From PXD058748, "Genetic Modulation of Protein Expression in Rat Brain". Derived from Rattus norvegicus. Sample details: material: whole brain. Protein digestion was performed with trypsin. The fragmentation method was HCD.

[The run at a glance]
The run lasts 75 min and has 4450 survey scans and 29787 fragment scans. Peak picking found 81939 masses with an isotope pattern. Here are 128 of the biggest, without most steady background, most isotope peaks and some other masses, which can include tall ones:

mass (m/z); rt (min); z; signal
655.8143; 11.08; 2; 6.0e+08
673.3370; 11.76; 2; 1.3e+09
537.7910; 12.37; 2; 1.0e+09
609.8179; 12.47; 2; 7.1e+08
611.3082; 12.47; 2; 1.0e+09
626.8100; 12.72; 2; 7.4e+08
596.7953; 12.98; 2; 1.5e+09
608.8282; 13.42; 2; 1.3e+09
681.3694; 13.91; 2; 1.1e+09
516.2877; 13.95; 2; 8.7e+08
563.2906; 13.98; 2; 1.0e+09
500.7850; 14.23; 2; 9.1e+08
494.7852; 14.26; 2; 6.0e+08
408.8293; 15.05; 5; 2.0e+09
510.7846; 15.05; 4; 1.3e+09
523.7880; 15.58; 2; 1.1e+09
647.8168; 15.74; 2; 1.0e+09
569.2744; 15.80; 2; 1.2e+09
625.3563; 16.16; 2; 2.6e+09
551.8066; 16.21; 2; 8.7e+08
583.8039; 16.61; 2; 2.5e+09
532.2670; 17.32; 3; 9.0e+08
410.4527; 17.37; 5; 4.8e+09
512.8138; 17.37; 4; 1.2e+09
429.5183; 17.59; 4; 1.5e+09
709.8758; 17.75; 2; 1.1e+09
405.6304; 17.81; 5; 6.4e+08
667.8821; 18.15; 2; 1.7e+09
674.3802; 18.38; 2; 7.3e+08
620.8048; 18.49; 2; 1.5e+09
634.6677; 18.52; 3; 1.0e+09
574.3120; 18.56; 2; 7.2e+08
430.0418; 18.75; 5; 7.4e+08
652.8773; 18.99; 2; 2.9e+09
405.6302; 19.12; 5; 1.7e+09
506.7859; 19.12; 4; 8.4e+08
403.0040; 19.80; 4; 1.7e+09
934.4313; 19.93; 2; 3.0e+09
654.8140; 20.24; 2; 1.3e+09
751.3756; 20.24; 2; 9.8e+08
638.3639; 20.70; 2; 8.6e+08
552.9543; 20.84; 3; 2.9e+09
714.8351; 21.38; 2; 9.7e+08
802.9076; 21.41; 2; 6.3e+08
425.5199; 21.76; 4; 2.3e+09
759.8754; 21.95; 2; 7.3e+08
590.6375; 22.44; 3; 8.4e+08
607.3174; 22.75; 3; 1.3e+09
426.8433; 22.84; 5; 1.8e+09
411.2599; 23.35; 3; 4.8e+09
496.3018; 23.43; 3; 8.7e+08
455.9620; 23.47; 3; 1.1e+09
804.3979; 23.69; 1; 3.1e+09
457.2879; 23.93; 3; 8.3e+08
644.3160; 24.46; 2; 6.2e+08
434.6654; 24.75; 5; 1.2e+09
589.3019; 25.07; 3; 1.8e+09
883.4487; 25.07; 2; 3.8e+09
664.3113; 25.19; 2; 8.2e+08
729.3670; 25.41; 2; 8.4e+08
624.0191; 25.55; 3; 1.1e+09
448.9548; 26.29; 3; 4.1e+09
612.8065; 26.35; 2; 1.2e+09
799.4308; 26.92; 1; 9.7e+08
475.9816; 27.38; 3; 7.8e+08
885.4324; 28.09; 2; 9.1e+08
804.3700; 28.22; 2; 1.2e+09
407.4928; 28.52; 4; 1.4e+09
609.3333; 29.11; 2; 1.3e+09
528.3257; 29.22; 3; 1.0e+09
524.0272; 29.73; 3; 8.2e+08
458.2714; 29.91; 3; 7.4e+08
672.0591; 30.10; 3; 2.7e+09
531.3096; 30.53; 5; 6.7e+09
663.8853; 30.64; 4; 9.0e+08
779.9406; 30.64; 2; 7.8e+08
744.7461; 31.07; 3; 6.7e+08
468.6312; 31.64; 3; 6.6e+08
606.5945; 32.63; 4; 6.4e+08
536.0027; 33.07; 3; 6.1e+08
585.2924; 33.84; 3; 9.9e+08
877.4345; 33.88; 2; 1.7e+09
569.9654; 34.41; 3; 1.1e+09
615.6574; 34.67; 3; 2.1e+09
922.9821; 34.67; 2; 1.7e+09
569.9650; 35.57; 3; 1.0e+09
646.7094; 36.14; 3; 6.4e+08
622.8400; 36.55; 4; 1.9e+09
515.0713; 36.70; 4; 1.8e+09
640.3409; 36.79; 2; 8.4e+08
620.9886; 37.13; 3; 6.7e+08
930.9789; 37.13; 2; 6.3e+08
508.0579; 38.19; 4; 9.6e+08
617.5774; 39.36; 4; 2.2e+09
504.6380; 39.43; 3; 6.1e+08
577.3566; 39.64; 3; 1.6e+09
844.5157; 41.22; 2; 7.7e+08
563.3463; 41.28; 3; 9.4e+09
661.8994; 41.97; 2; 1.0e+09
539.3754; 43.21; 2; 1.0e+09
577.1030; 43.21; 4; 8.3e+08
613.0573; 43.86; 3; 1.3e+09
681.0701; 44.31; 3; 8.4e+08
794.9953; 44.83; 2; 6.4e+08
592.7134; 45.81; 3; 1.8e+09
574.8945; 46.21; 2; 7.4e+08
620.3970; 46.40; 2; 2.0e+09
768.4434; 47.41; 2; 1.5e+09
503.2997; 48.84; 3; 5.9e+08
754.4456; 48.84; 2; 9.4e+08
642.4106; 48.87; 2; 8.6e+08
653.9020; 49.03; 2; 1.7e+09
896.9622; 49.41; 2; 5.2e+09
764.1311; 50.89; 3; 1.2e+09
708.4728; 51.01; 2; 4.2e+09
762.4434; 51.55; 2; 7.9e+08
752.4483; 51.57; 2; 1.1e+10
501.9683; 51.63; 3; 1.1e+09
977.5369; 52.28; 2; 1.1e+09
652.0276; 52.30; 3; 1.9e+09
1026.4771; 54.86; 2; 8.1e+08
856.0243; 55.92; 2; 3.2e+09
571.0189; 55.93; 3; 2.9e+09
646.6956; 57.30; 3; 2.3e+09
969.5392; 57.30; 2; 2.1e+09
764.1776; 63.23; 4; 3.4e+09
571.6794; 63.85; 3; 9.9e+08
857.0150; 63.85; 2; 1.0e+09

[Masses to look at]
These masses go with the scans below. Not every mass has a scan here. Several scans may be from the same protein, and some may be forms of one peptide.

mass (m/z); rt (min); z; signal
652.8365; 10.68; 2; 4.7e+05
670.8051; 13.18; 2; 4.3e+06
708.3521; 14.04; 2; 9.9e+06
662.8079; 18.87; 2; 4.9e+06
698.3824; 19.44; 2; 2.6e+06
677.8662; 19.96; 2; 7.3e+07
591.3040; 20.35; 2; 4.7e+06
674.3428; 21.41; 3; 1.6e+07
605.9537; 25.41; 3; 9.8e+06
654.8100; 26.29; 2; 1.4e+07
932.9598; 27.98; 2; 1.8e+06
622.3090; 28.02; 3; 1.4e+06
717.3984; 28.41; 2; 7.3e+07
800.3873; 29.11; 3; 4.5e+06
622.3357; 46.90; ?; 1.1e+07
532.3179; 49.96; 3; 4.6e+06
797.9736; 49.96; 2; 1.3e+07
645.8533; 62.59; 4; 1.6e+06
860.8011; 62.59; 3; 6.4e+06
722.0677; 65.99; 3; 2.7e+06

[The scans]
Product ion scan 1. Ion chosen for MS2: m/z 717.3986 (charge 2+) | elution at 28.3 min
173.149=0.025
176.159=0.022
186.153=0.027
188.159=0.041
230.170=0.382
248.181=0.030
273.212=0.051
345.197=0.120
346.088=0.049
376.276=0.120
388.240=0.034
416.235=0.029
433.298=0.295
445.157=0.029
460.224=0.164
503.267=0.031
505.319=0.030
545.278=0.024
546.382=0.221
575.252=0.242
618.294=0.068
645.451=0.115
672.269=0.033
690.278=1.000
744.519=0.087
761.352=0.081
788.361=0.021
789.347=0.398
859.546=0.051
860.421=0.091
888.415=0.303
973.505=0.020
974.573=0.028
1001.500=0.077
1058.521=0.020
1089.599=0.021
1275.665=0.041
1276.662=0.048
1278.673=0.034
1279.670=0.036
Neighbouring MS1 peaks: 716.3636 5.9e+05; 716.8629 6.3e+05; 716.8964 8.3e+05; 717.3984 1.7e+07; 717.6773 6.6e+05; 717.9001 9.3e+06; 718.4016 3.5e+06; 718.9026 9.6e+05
Fragment assignments: 376.276 y1, 433.298 y2, 546.382 y3, 645.451 y4, 744.519 y5, 859.546 y6, 974.573 y7, 1089.599 y8, 345.197 b1, 460.224 b2, 575.252 b3, 690.278 b4, 789.347 b5, 888.415 b6, 1001.500 b7, 1058.521 b8, 672.269 b4-H2O, 761.352 a5, 860.421 a6, 973.505 a7, 346.088 int DDD, 445.157 int DDDV, 230.170 tag ion
Proposed sequence: (tmt)-DDDDVVIGK(tmt) (near certain)
Protein: Actin-related protein 2/3 complex subunit 2 (Arpc2, P85970)

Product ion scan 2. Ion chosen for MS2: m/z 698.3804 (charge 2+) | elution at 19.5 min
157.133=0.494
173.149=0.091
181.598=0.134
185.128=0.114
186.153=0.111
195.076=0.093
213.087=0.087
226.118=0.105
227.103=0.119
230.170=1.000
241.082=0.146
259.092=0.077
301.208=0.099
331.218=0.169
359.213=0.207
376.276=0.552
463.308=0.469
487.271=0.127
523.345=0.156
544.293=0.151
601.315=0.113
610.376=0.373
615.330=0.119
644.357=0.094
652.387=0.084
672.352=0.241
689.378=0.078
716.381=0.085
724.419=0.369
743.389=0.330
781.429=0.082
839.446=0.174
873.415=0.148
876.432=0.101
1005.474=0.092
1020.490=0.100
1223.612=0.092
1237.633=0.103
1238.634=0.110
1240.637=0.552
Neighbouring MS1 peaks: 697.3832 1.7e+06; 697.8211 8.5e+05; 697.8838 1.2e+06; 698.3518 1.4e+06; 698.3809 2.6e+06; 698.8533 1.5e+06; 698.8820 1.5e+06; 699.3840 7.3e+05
Fragment assignments: 376.276 y1, 523.345 y2, 652.387 y3, 781.429 y4, 359.213 b1, 487.271 b2, 615.330 b3, 873.415 b5, 1020.490 b6, 331.218 a1, 689.378 precursor-H2O²⁺, 230.170 tag ion
Proposed sequence: (tmt)-EQQEEFK(tmt) (near certain)
Protein: Myosin light chain 1/3, skeletal muscle isoform (Myl1, P02600)

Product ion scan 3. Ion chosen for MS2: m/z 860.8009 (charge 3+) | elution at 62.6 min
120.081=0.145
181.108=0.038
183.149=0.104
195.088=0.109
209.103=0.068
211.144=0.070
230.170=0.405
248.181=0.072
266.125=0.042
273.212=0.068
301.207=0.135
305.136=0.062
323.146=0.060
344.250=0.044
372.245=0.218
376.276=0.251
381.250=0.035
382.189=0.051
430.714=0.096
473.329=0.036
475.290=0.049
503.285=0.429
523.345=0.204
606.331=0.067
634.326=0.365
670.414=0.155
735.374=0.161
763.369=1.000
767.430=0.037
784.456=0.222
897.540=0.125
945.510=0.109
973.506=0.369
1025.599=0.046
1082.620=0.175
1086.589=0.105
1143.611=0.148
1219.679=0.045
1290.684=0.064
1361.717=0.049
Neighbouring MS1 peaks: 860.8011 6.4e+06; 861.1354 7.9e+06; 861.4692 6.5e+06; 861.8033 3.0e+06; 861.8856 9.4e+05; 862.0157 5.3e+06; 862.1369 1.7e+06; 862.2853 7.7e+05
Fragment assignments: 376.276 y1, 523.345 y2, 670.414 y3, 784.456 y4, 897.540 y5, 1025.599 y6, 1082.620 y7, 1219.679 y8, 301.207 b1, 372.245 b2, 503.285 b3, 634.326 b4, 763.369 b5, 973.506 b7, 1086.589 b8, 1143.611 b9, 1290.684 b10, 1361.717 b11, 767.430 y4-NH3, 273.212 a1, 344.250 a2, 475.290 a3, 606.331 a4, 735.374 a5, 945.510 a7, 181.108 int AH-CO, 183.149 int PL-CO, 195.088 int HG, 209.103 int AH, 211.144 int PL, 266.125 int AHG, 323.146 int HGQ, 381.250 int PLIG, 120.081 immonium F, 230.170 tag ion
Proposed sequence: (tmt)-AAMMEPLIGFAHGQINFFK(tmt) (near certain)
Protein: DCC-interacting protein 13-beta (Appl2, B4F779)

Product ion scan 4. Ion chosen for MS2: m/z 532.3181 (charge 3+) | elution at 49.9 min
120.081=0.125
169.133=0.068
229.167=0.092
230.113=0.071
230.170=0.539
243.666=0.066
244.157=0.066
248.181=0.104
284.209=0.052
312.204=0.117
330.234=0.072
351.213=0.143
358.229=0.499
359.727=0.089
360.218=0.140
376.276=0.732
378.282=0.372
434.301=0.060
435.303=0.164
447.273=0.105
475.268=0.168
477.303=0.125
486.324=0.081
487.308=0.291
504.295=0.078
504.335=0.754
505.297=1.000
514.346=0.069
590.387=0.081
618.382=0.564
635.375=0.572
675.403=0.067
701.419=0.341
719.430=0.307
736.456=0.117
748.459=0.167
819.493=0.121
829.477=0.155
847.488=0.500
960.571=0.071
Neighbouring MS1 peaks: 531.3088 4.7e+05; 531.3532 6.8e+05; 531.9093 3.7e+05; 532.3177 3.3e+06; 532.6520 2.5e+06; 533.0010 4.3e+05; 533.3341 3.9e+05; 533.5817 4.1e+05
Fragment assignments: 376.276 y1, 504.335 y2, 635.375 y3, 748.459 y4, 358.229 b1, 505.297 b2, 618.382 b3, 719.430 b4, 847.488 b5, 960.571 b6, 486.324 y2-H2O, 487.308 y2-NH3, 244.157 y2-NH3²⁺, 701.419 b4-H2O, 829.477 b5-H2O, 330.234 a1, 477.303 a2, 590.387 a3, 819.493 a5, 230.113 int TQ, 120.081 immonium F, 230.170 tag ion
Proposed sequence: (tmt)-QFLTQLMQK(tmt) (near certain)
Protein: Splicing factor 3A subunit 1 (Sf3a1, D3ZQM0)

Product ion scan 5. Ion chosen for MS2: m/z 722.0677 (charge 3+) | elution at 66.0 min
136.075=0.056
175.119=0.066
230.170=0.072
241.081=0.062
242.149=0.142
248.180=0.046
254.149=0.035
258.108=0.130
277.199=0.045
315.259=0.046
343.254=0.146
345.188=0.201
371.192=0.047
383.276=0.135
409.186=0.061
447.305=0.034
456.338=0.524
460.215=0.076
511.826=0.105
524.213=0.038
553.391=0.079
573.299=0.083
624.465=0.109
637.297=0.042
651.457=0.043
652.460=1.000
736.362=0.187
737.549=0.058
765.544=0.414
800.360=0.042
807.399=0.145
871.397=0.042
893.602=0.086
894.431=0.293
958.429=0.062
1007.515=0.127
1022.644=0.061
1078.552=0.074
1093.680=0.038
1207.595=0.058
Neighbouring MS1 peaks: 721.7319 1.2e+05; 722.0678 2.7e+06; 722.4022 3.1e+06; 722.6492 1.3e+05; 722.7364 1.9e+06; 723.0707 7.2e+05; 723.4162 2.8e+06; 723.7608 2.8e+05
Fragment assignments: 175.119 y1, 409.186 y3, 524.213 y4, 637.297 y5, 800.360 y6, 871.397 y7, 958.429 y8, 343.254 b1, 456.338 b2, 553.391 b3, 652.460 b4, 765.544 b5, 893.602 b6, 1022.644 b7, 1093.680 b8, 345.188 y3-CH4SO, 460.215 y4-CH4SO, 573.299 y5-CH4SO, 736.362 y6-CH4SO, 807.399 y7-CH4SO, 894.431 y8-CH4SO, 1007.515 y9-CH4SO, 1078.552 y10-CH4SO, 1207.595 y11-CH4SO, 315.259 a1, 624.465 a4, 737.549 a5, 242.149 int LQ, 258.108 int QE, 371.192 int LQE, 136.075 immonium Y, 230.170 tag ion
Proposed sequence: (tmt)-LLPVLQEALSAYLDSM(ox)R (near certain)
Protein: Exopolyphosphatase PRUNE1 (Prune1, Q6AYG3)

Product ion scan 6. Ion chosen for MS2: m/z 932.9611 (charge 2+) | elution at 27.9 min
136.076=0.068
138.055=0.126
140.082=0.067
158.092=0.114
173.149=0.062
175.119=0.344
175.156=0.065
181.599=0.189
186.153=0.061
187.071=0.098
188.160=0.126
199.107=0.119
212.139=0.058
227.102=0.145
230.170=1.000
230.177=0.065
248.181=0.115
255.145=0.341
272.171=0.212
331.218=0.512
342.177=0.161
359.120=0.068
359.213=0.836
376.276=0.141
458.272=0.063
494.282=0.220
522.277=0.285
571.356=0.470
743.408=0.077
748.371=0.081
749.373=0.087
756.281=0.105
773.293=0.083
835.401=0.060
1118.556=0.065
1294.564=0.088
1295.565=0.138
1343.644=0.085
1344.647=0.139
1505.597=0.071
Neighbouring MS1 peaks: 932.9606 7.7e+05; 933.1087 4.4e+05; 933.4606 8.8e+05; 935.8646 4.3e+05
Fragment assignments: 175.119 y1, 272.171 y2, 458.272 y4, 571.356 y5, 743.408 y7, 1343.644 y13, 359.213 b1, 522.277 b2, 748.371 b4, 835.401 b5, 1294.564 b10, 158.092 y1-NH3, 255.145 y2-NH3, 342.177 y3-NH3, 331.218 a1, 494.282 a2, 187.071 int GE, 199.107 int PE-CO, 227.102 int PE, 359.120 int GEGD, 136.076 immonium Y, 230.170 tag ion, 1295.565 b10 13C, 1344.647 y13 13C
Proposed sequence: (tmt)-EYPESTGEGDLVSPR (near certain)
Protein: G protein-regulated inducer of neurite outgrowth 1 (Gprin1, A0A8I6AJM0)

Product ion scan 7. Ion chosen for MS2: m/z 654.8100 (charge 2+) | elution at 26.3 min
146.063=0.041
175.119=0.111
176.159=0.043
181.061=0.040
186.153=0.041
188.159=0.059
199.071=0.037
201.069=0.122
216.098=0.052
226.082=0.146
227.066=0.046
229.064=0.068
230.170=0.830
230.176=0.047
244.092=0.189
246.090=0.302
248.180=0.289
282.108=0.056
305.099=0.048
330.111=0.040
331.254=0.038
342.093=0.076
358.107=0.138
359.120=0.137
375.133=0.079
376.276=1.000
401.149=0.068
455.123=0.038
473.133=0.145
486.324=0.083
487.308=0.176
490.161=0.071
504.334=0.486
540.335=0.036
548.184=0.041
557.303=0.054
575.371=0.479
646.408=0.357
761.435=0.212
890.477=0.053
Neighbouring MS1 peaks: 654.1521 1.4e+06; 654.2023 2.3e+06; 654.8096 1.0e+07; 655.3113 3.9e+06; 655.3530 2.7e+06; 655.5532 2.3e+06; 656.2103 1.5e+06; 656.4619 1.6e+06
Fragment assignments: 376.276 y1, 504.334 y2, 575.371 y3, 646.408 y4, 761.435 y5, 890.477 y6, 305.099 b2, 548.184 b4, 486.324 y2-H2O, 487.308 y2-NH3, 146.063 a1, 216.098 int NE-CO, 226.082 int NE-H2O, 244.092 int NE, 246.090 int MN, 359.120 int NED, 375.133 int MNE, 490.161 int MNED, 230.170 tag ion
Proposed sequence: (ac)-MMNEDAAQK(tmt) (near certain)
Protein: Ankyrin 2 (Ank2, F1M5N3)

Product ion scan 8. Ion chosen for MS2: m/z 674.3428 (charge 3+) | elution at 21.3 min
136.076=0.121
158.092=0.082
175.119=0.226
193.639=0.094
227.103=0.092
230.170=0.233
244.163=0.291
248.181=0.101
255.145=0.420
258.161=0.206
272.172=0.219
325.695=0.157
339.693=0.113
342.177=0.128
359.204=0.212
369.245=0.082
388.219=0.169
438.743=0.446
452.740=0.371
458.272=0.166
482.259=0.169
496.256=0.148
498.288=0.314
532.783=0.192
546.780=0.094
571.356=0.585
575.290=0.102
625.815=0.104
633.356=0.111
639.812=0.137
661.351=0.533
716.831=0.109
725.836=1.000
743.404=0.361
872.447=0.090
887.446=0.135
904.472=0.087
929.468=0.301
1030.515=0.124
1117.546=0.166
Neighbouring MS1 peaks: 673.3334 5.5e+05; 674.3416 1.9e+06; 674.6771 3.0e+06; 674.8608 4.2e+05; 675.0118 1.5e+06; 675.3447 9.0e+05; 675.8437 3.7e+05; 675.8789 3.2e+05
Compared with scan 6, the neutral mass is about 156.10 Da heavier. Recurring here: scan 6's y1, y2, y4, y5 and y7. Moved by the same mass: scan 6's b4 to 904.472 (b5 here).
Fragment assignments: 175.119 y1, 272.172 y2, 359.204 y3, 458.272 y4, 571.356 y5, 743.404 y7, 872.447 y8, 929.468 y9, 1030.515 y10, 1117.546 y11, 193.639 b1²⁺, 258.161 b2²⁺, 339.693 b3²⁺, 388.219 b4²⁺, 904.472 b5, 452.740 b5²⁺, 496.256 b6²⁺, 546.780 b7²⁺, 575.290 b8²⁺, 639.812 b9²⁺, 725.836 b11²⁺, 158.092 y1-NH3, 255.145 y2-NH3, 342.177 y3-NH3, 498.288 b2-NH3, 661.351 b3-NH3, 887.446 b5-NH3, 716.831 b11-H2O²⁺, 227.103 int PE, 136.076 immonium Y, 230.170 tag ion
Proposed sequence: (tmt)-REYPESTGEGDLVSPR (near certain)
Protein: G protein-regulated inducer of neurite outgrowth 1 (Gprin1, A0A8I6AJM0)

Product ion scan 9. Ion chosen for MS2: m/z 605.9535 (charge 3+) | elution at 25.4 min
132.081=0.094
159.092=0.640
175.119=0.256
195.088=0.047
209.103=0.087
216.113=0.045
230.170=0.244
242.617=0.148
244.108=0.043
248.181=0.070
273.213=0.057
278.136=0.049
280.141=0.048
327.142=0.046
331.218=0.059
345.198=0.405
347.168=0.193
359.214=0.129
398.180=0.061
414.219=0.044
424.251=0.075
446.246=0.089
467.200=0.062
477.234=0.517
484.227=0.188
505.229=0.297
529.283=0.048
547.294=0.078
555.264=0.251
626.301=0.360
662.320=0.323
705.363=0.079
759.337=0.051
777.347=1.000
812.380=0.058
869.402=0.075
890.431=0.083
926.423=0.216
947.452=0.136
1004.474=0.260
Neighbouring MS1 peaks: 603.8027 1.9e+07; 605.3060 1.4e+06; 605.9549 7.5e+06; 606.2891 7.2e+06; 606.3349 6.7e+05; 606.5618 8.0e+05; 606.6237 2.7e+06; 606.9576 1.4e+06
Fragment assignments: 175.119 y1, 347.168 y3, 484.227 y4, 242.617 y4²⁺, 555.264 y5, 278.136 y5²⁺, 626.301 y6, 812.380 y7, 869.402 y8, 926.423 y9, 359.214 b1, 446.246 b2, 547.294 b3, 662.320 b4, 777.347 b5, 890.431 b6, 947.452 b7, 1004.474 b8, 467.200 y4-NH3, 398.180 y7-NH3²⁺, 529.283 b3-H2O, 759.337 b5-H2O, 331.218 a1, 195.088 int HG, 209.103 int AH, 216.113 int GW-CO, 244.108 int GW, 280.141 int AAH, 159.092 immonium W, 230.170 tag ion
Proposed sequence: (tmt)-ESTDDLGGWAAHGDR (near certain)
Protein: Reticulon-3 (Rtn3, Q6RJR6)

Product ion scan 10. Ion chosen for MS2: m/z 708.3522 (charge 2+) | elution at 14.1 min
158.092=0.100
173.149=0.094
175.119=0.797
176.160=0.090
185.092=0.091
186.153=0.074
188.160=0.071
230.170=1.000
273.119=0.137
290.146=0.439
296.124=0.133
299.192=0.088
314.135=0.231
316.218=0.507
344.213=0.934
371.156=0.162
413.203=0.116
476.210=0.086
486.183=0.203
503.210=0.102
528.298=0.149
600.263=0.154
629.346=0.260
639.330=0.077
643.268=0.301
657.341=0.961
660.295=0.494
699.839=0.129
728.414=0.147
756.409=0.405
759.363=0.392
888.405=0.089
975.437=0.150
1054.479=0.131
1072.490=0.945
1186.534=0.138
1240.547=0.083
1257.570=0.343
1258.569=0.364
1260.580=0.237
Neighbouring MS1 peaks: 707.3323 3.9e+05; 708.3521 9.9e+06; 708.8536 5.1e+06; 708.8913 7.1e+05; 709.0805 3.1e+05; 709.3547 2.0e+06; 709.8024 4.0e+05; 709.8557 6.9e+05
Fragment assignments: 175.119 y1, 290.146 y2, 476.210 y4, 660.295 y6, 759.363 y7, 888.405 y8, 975.437 y9, 1072.490 y10, 344.213 b1, 528.298 b3, 657.341 b4, 756.409 b5, 158.092 y1-NH3, 273.119 y2-NH3, 643.268 y6-NH3, 1054.479 y10-H2O, 639.330 b4-H2O, 316.218 a1, 629.346 a4, 728.414 a5, 699.839 precursor-NH3²⁺, 185.092 int PS, 296.124 int PSE-H2O, 314.135 int PSE, 371.156 int PSGE, 413.203 int PSEV, 486.183 int PSGED, 230.170 tag ion
Proposed sequence: (tmt)-NPSEVPSGEDR (near certain)
Protein: Reticulon-3 (Rtn3, Q6RJR6)

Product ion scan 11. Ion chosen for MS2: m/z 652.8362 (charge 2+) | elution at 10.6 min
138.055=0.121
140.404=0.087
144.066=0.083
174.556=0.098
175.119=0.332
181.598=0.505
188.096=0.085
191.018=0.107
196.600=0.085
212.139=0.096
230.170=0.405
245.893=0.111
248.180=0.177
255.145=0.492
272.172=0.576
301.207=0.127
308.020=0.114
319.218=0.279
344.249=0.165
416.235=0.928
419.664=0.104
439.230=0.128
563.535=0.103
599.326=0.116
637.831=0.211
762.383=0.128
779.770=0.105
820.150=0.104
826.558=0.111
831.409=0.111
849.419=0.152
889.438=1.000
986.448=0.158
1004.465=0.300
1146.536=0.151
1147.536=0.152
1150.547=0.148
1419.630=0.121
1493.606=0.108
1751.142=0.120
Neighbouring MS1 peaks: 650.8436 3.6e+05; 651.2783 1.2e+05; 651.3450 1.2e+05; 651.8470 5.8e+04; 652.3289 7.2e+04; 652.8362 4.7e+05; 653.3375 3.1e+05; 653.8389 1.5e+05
Fragment assignments: 175.119 y1, 272.172 y2, 889.438 y9, 1004.465 y10, 301.207 b1, 416.235 b2, 762.383 b6, 849.419 b7, 255.145 y2-NH3, 439.230 y4-NH3, 986.448 y10-H2O, 831.409 b7-H2O, 230.170 tag ion
Proposed sequence: (tmt)-ADSASTSPSPR (near certain)
Protein: G protein-regulated inducer of neurite outgrowth 1 (Gprin1, A0A8I6AJM0)

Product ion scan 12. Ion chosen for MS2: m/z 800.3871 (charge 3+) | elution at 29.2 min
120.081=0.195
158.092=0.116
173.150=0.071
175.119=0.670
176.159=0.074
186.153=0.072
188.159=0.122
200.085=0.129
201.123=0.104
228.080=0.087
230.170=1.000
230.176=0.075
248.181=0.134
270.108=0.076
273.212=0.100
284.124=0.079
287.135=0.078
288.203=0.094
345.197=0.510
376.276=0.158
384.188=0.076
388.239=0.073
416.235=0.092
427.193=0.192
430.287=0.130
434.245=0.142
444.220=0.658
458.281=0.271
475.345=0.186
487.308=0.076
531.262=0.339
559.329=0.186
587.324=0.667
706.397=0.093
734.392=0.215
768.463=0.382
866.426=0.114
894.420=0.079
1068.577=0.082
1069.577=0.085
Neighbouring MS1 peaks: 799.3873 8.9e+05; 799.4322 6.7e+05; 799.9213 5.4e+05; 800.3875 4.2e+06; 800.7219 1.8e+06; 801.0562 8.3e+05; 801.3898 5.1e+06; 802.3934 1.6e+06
Fragment assignments: 175.119 y1, 444.220 y4, 287.135 y5²⁺, 345.197 b1, 458.281 b2, 587.324 b3, 734.392 b4, 894.420 b5, 158.092 y1-NH3, 427.193 y4-NH3, 430.287 a2, 559.329 a3, 706.397 a4, 866.426 a5, 270.108 int PGD, 284.124 int EPG, 487.308 int EK(tmt), 120.081 immonium F, 230.170 tag ion
Proposed sequence: (tmt)-DLEFC(cam)STEEEK(tmt)EPGDR (near certain)
Protein: La-related protein 7 (Larp7, Q5XI01)

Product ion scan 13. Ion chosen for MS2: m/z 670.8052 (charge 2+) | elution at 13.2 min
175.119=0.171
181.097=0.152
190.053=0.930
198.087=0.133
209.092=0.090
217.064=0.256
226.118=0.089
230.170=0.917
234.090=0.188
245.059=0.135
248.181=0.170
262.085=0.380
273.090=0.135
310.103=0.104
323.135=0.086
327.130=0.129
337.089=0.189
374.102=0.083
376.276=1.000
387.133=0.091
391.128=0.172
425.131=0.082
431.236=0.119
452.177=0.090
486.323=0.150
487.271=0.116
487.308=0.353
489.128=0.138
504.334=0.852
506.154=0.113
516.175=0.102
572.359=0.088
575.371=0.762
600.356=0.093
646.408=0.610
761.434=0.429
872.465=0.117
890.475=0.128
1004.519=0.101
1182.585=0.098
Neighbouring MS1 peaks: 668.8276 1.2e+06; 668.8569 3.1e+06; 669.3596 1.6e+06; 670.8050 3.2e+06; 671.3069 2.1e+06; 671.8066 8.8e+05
Compared with scan 7, the neutral mass is about 31.99 Da heavier. The peaks in common include that scan's y1, y2, y3, y4, y5 and y6. Moved by the same mass: scan 7's b2 to 337.089.
Fragment assignments: 376.276 y1, 504.334 y2, 575.371 y3, 646.408 y4, 761.434 y5, 890.475 y6, 1004.519 y7, 190.053 b1, 337.089 b2, 486.323 y2-H2O, 487.308 y2-NH3, 872.465 y6-H2O, 273.090 b2-CH4SO, 387.133 b3-CH4SO, 516.175 b4-CH4SO, 234.090 int M(ox)N-CO, 262.085 int M(ox)N, 391.128 int M(ox)NE, 506.154 int M(ox)NED, 230.170 tag ion
Proposed sequence: (ac)-M(ox)M(ox)NEDAAQK(tmt) (near certain)
Protein: Ankyrin 2 (Ank2, F1M5N3)

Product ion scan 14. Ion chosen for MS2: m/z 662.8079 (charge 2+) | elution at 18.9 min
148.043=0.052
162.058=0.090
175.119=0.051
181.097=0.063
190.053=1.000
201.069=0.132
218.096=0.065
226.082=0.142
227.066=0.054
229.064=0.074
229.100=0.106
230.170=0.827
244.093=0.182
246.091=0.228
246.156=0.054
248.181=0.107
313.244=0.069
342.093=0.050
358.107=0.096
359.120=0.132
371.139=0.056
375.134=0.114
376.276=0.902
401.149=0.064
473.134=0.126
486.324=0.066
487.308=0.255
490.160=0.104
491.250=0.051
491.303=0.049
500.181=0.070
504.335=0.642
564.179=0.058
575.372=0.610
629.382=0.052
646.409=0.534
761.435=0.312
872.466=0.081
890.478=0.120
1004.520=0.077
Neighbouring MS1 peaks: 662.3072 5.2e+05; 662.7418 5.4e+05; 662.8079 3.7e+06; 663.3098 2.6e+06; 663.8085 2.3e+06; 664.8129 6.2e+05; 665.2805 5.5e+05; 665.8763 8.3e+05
Relative to scan 13, this peptide measures about 15.99 Da lighter. Recurring here: scan 13's b1, y1, y2, y3, y4, y5, y6 and y7.
Fragment assignments: 376.276 y1, 504.335 y2, 575.372 y3, 646.409 y4, 761.435 y5, 890.478 y6, 1004.520 y7, 190.053 b1, 564.179 b4, 486.324 y2-H2O, 487.308 y2-NH3, 629.382 y4-NH3, 872.466 y6-H2O, 371.139 b3-CH4SO, 500.181 b4-CH4SO, 162.058 a1, 218.096 int MN-CO, 226.082 int NE-H2O, 244.093 int NE, 246.091 int MN, 359.120 int NED, 375.134 int MNE, 490.160 int MNED, 230.170 tag ion
Proposed sequence: (ac)-M(ox)MNEDAAQK(tmt) (near certain)
Protein: Ankyrin 2 (Ank2, F1M5N3)

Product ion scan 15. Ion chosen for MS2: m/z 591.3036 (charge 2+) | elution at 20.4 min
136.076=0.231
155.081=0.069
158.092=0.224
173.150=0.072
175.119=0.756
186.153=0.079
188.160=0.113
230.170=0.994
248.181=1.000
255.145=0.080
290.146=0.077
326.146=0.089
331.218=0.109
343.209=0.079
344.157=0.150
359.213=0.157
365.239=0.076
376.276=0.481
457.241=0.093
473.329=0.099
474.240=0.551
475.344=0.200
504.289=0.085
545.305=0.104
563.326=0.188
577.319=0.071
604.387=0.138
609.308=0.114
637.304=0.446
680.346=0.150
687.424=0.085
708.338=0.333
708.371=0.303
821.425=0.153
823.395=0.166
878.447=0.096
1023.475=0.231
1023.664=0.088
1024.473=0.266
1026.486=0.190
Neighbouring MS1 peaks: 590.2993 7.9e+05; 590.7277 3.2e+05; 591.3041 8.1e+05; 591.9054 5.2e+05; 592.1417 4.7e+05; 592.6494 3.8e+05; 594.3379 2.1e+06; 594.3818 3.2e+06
Fragment assignments: 175.119 y1, 545.305 y5, 708.371 y6, 823.395 y7, 359.213 b1, 474.240 b2, 637.304 b3, 708.338 b4, 821.425 b5, 878.447 b6, 158.092 y1-NH3, 344.157 y3-NH3, 457.241 y4-NH3, 331.218 a1, 609.308 a3, 680.346 a4, 136.076 immonium Y, 230.170 tag ion
Proposed sequence: (tmt)-EDYALGER (near certain)
Protein: RING-type E3 ubiquitin transferase (Rnf126, A0ABZ3NNE8)

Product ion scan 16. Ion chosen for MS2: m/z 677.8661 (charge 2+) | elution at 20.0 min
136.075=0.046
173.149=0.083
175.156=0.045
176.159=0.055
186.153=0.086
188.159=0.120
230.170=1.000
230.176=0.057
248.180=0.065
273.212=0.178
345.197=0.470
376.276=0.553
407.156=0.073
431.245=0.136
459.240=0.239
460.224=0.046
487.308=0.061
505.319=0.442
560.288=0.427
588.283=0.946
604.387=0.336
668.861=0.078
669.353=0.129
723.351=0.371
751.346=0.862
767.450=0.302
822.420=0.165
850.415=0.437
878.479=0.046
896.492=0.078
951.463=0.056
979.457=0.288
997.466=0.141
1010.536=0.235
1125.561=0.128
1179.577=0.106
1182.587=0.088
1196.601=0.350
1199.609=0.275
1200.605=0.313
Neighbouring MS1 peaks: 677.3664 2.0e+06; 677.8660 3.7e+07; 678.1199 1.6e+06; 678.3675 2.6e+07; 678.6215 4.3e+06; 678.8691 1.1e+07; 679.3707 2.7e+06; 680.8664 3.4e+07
Fragment assignments: 376.276 y1, 505.319 y2, 604.387 y3, 767.450 y4, 896.492 y5, 1010.536 y6, 345.197 b1, 459.240 b2, 588.283 b3, 751.346 b4, 850.415 b5, 979.457 b6, 487.308 y2-H2O, 878.479 y5-H2O, 431.245 a2, 560.288 a3, 723.351 a4, 822.420 a5, 951.463 a6, 668.861 precursor-H2O²⁺, 669.353 precursor-NH3²⁺, 407.156 int NEY, 136.075 immonium Y, 230.170 tag ion
Proposed sequence: (tmt)-DNEYVEK(tmt) (near certain)
Protein: Exopolyphosphatase PRUNE1 (Prune1, Q6AYG3)

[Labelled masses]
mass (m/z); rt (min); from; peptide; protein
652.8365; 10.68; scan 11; (tmt)-ADSASTSPSPR; Gprin1
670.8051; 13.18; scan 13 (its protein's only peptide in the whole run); (ac)-M(ox)M(ox)NEDAAQK(tmt); Ank2 (rests on one peptide)
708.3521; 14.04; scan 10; (tmt)-NPSEVPSGEDR; Rtn3
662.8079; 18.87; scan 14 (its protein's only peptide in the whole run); (ac)-M(ox)MNEDAAQK(tmt); Ank2 (rests on one peptide)
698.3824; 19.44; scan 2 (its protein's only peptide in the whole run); (tmt)-EQQEEFK(tmt); Myl1 (rests on one peptide)
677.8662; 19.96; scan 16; (tmt)-DNEYVEK(tmt); Prune1
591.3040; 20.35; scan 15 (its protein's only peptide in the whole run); (tmt)-EDYALGER; Rnf126 (rests on one peptide)
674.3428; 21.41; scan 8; (tmt)-REYPESTGEGDLVSPR; Gprin1
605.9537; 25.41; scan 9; (tmt)-ESTDDLGGWAAHGDR; Rtn3
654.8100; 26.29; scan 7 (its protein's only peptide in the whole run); (ac)-MMNEDAAQK(tmt); Ank2 (rests on one peptide)
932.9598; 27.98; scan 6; (tmt)-EYPESTGEGDLVSPR; Gprin1
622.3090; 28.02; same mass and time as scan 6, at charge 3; (tmt)-EYPESTGEGDLVSPR; Gprin1
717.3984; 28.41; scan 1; (tmt)-DDDDVVIGK(tmt); Arpc2
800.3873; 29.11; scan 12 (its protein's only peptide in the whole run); (tmt)-DLEFC(cam)STEEEK(tmt)EPGDR; Larp7 (rests on one peptide)
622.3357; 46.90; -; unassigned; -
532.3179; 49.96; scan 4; (tmt)-QFLTQLMQK(tmt); Sf3a1
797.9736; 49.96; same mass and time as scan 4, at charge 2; (tmt)-QFLTQLMQK(tmt); Sf3a1
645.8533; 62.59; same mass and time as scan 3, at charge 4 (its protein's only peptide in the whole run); (tmt)-AAMMEPLIGFAHGQINFFK(tmt); Appl2 (rests on one peptide)
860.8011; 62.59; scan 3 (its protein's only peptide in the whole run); (tmt)-AAMMEPLIGFAHGQINFFK(tmt); Appl2 (rests on one peptide)
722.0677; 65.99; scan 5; (tmt)-LLPVLQEALSAYLDSM(ox)R; Prune1

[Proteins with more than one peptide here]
- Scans 5 and 16: 2 peptides of Exopolyphosphatase PRUNE1 (Prune1, Q6AYG3). These scans cover residues 194-200 and 351-367 of its 454 residues.
- Scans 6, 8 and 11: 3 peptides of G protein-regulated inducer of neurite outgrowth 1 (Gprin1, A0A8I6AJM0). These scans cover residues 208-223 and 598-608 of its 914 residues.
- Scans 9 and 10: 2 peptides of Reticulon-3 (Rtn3, Q6RJR6). These scans cover residues 167-177 and 233-247 of its 940 residues.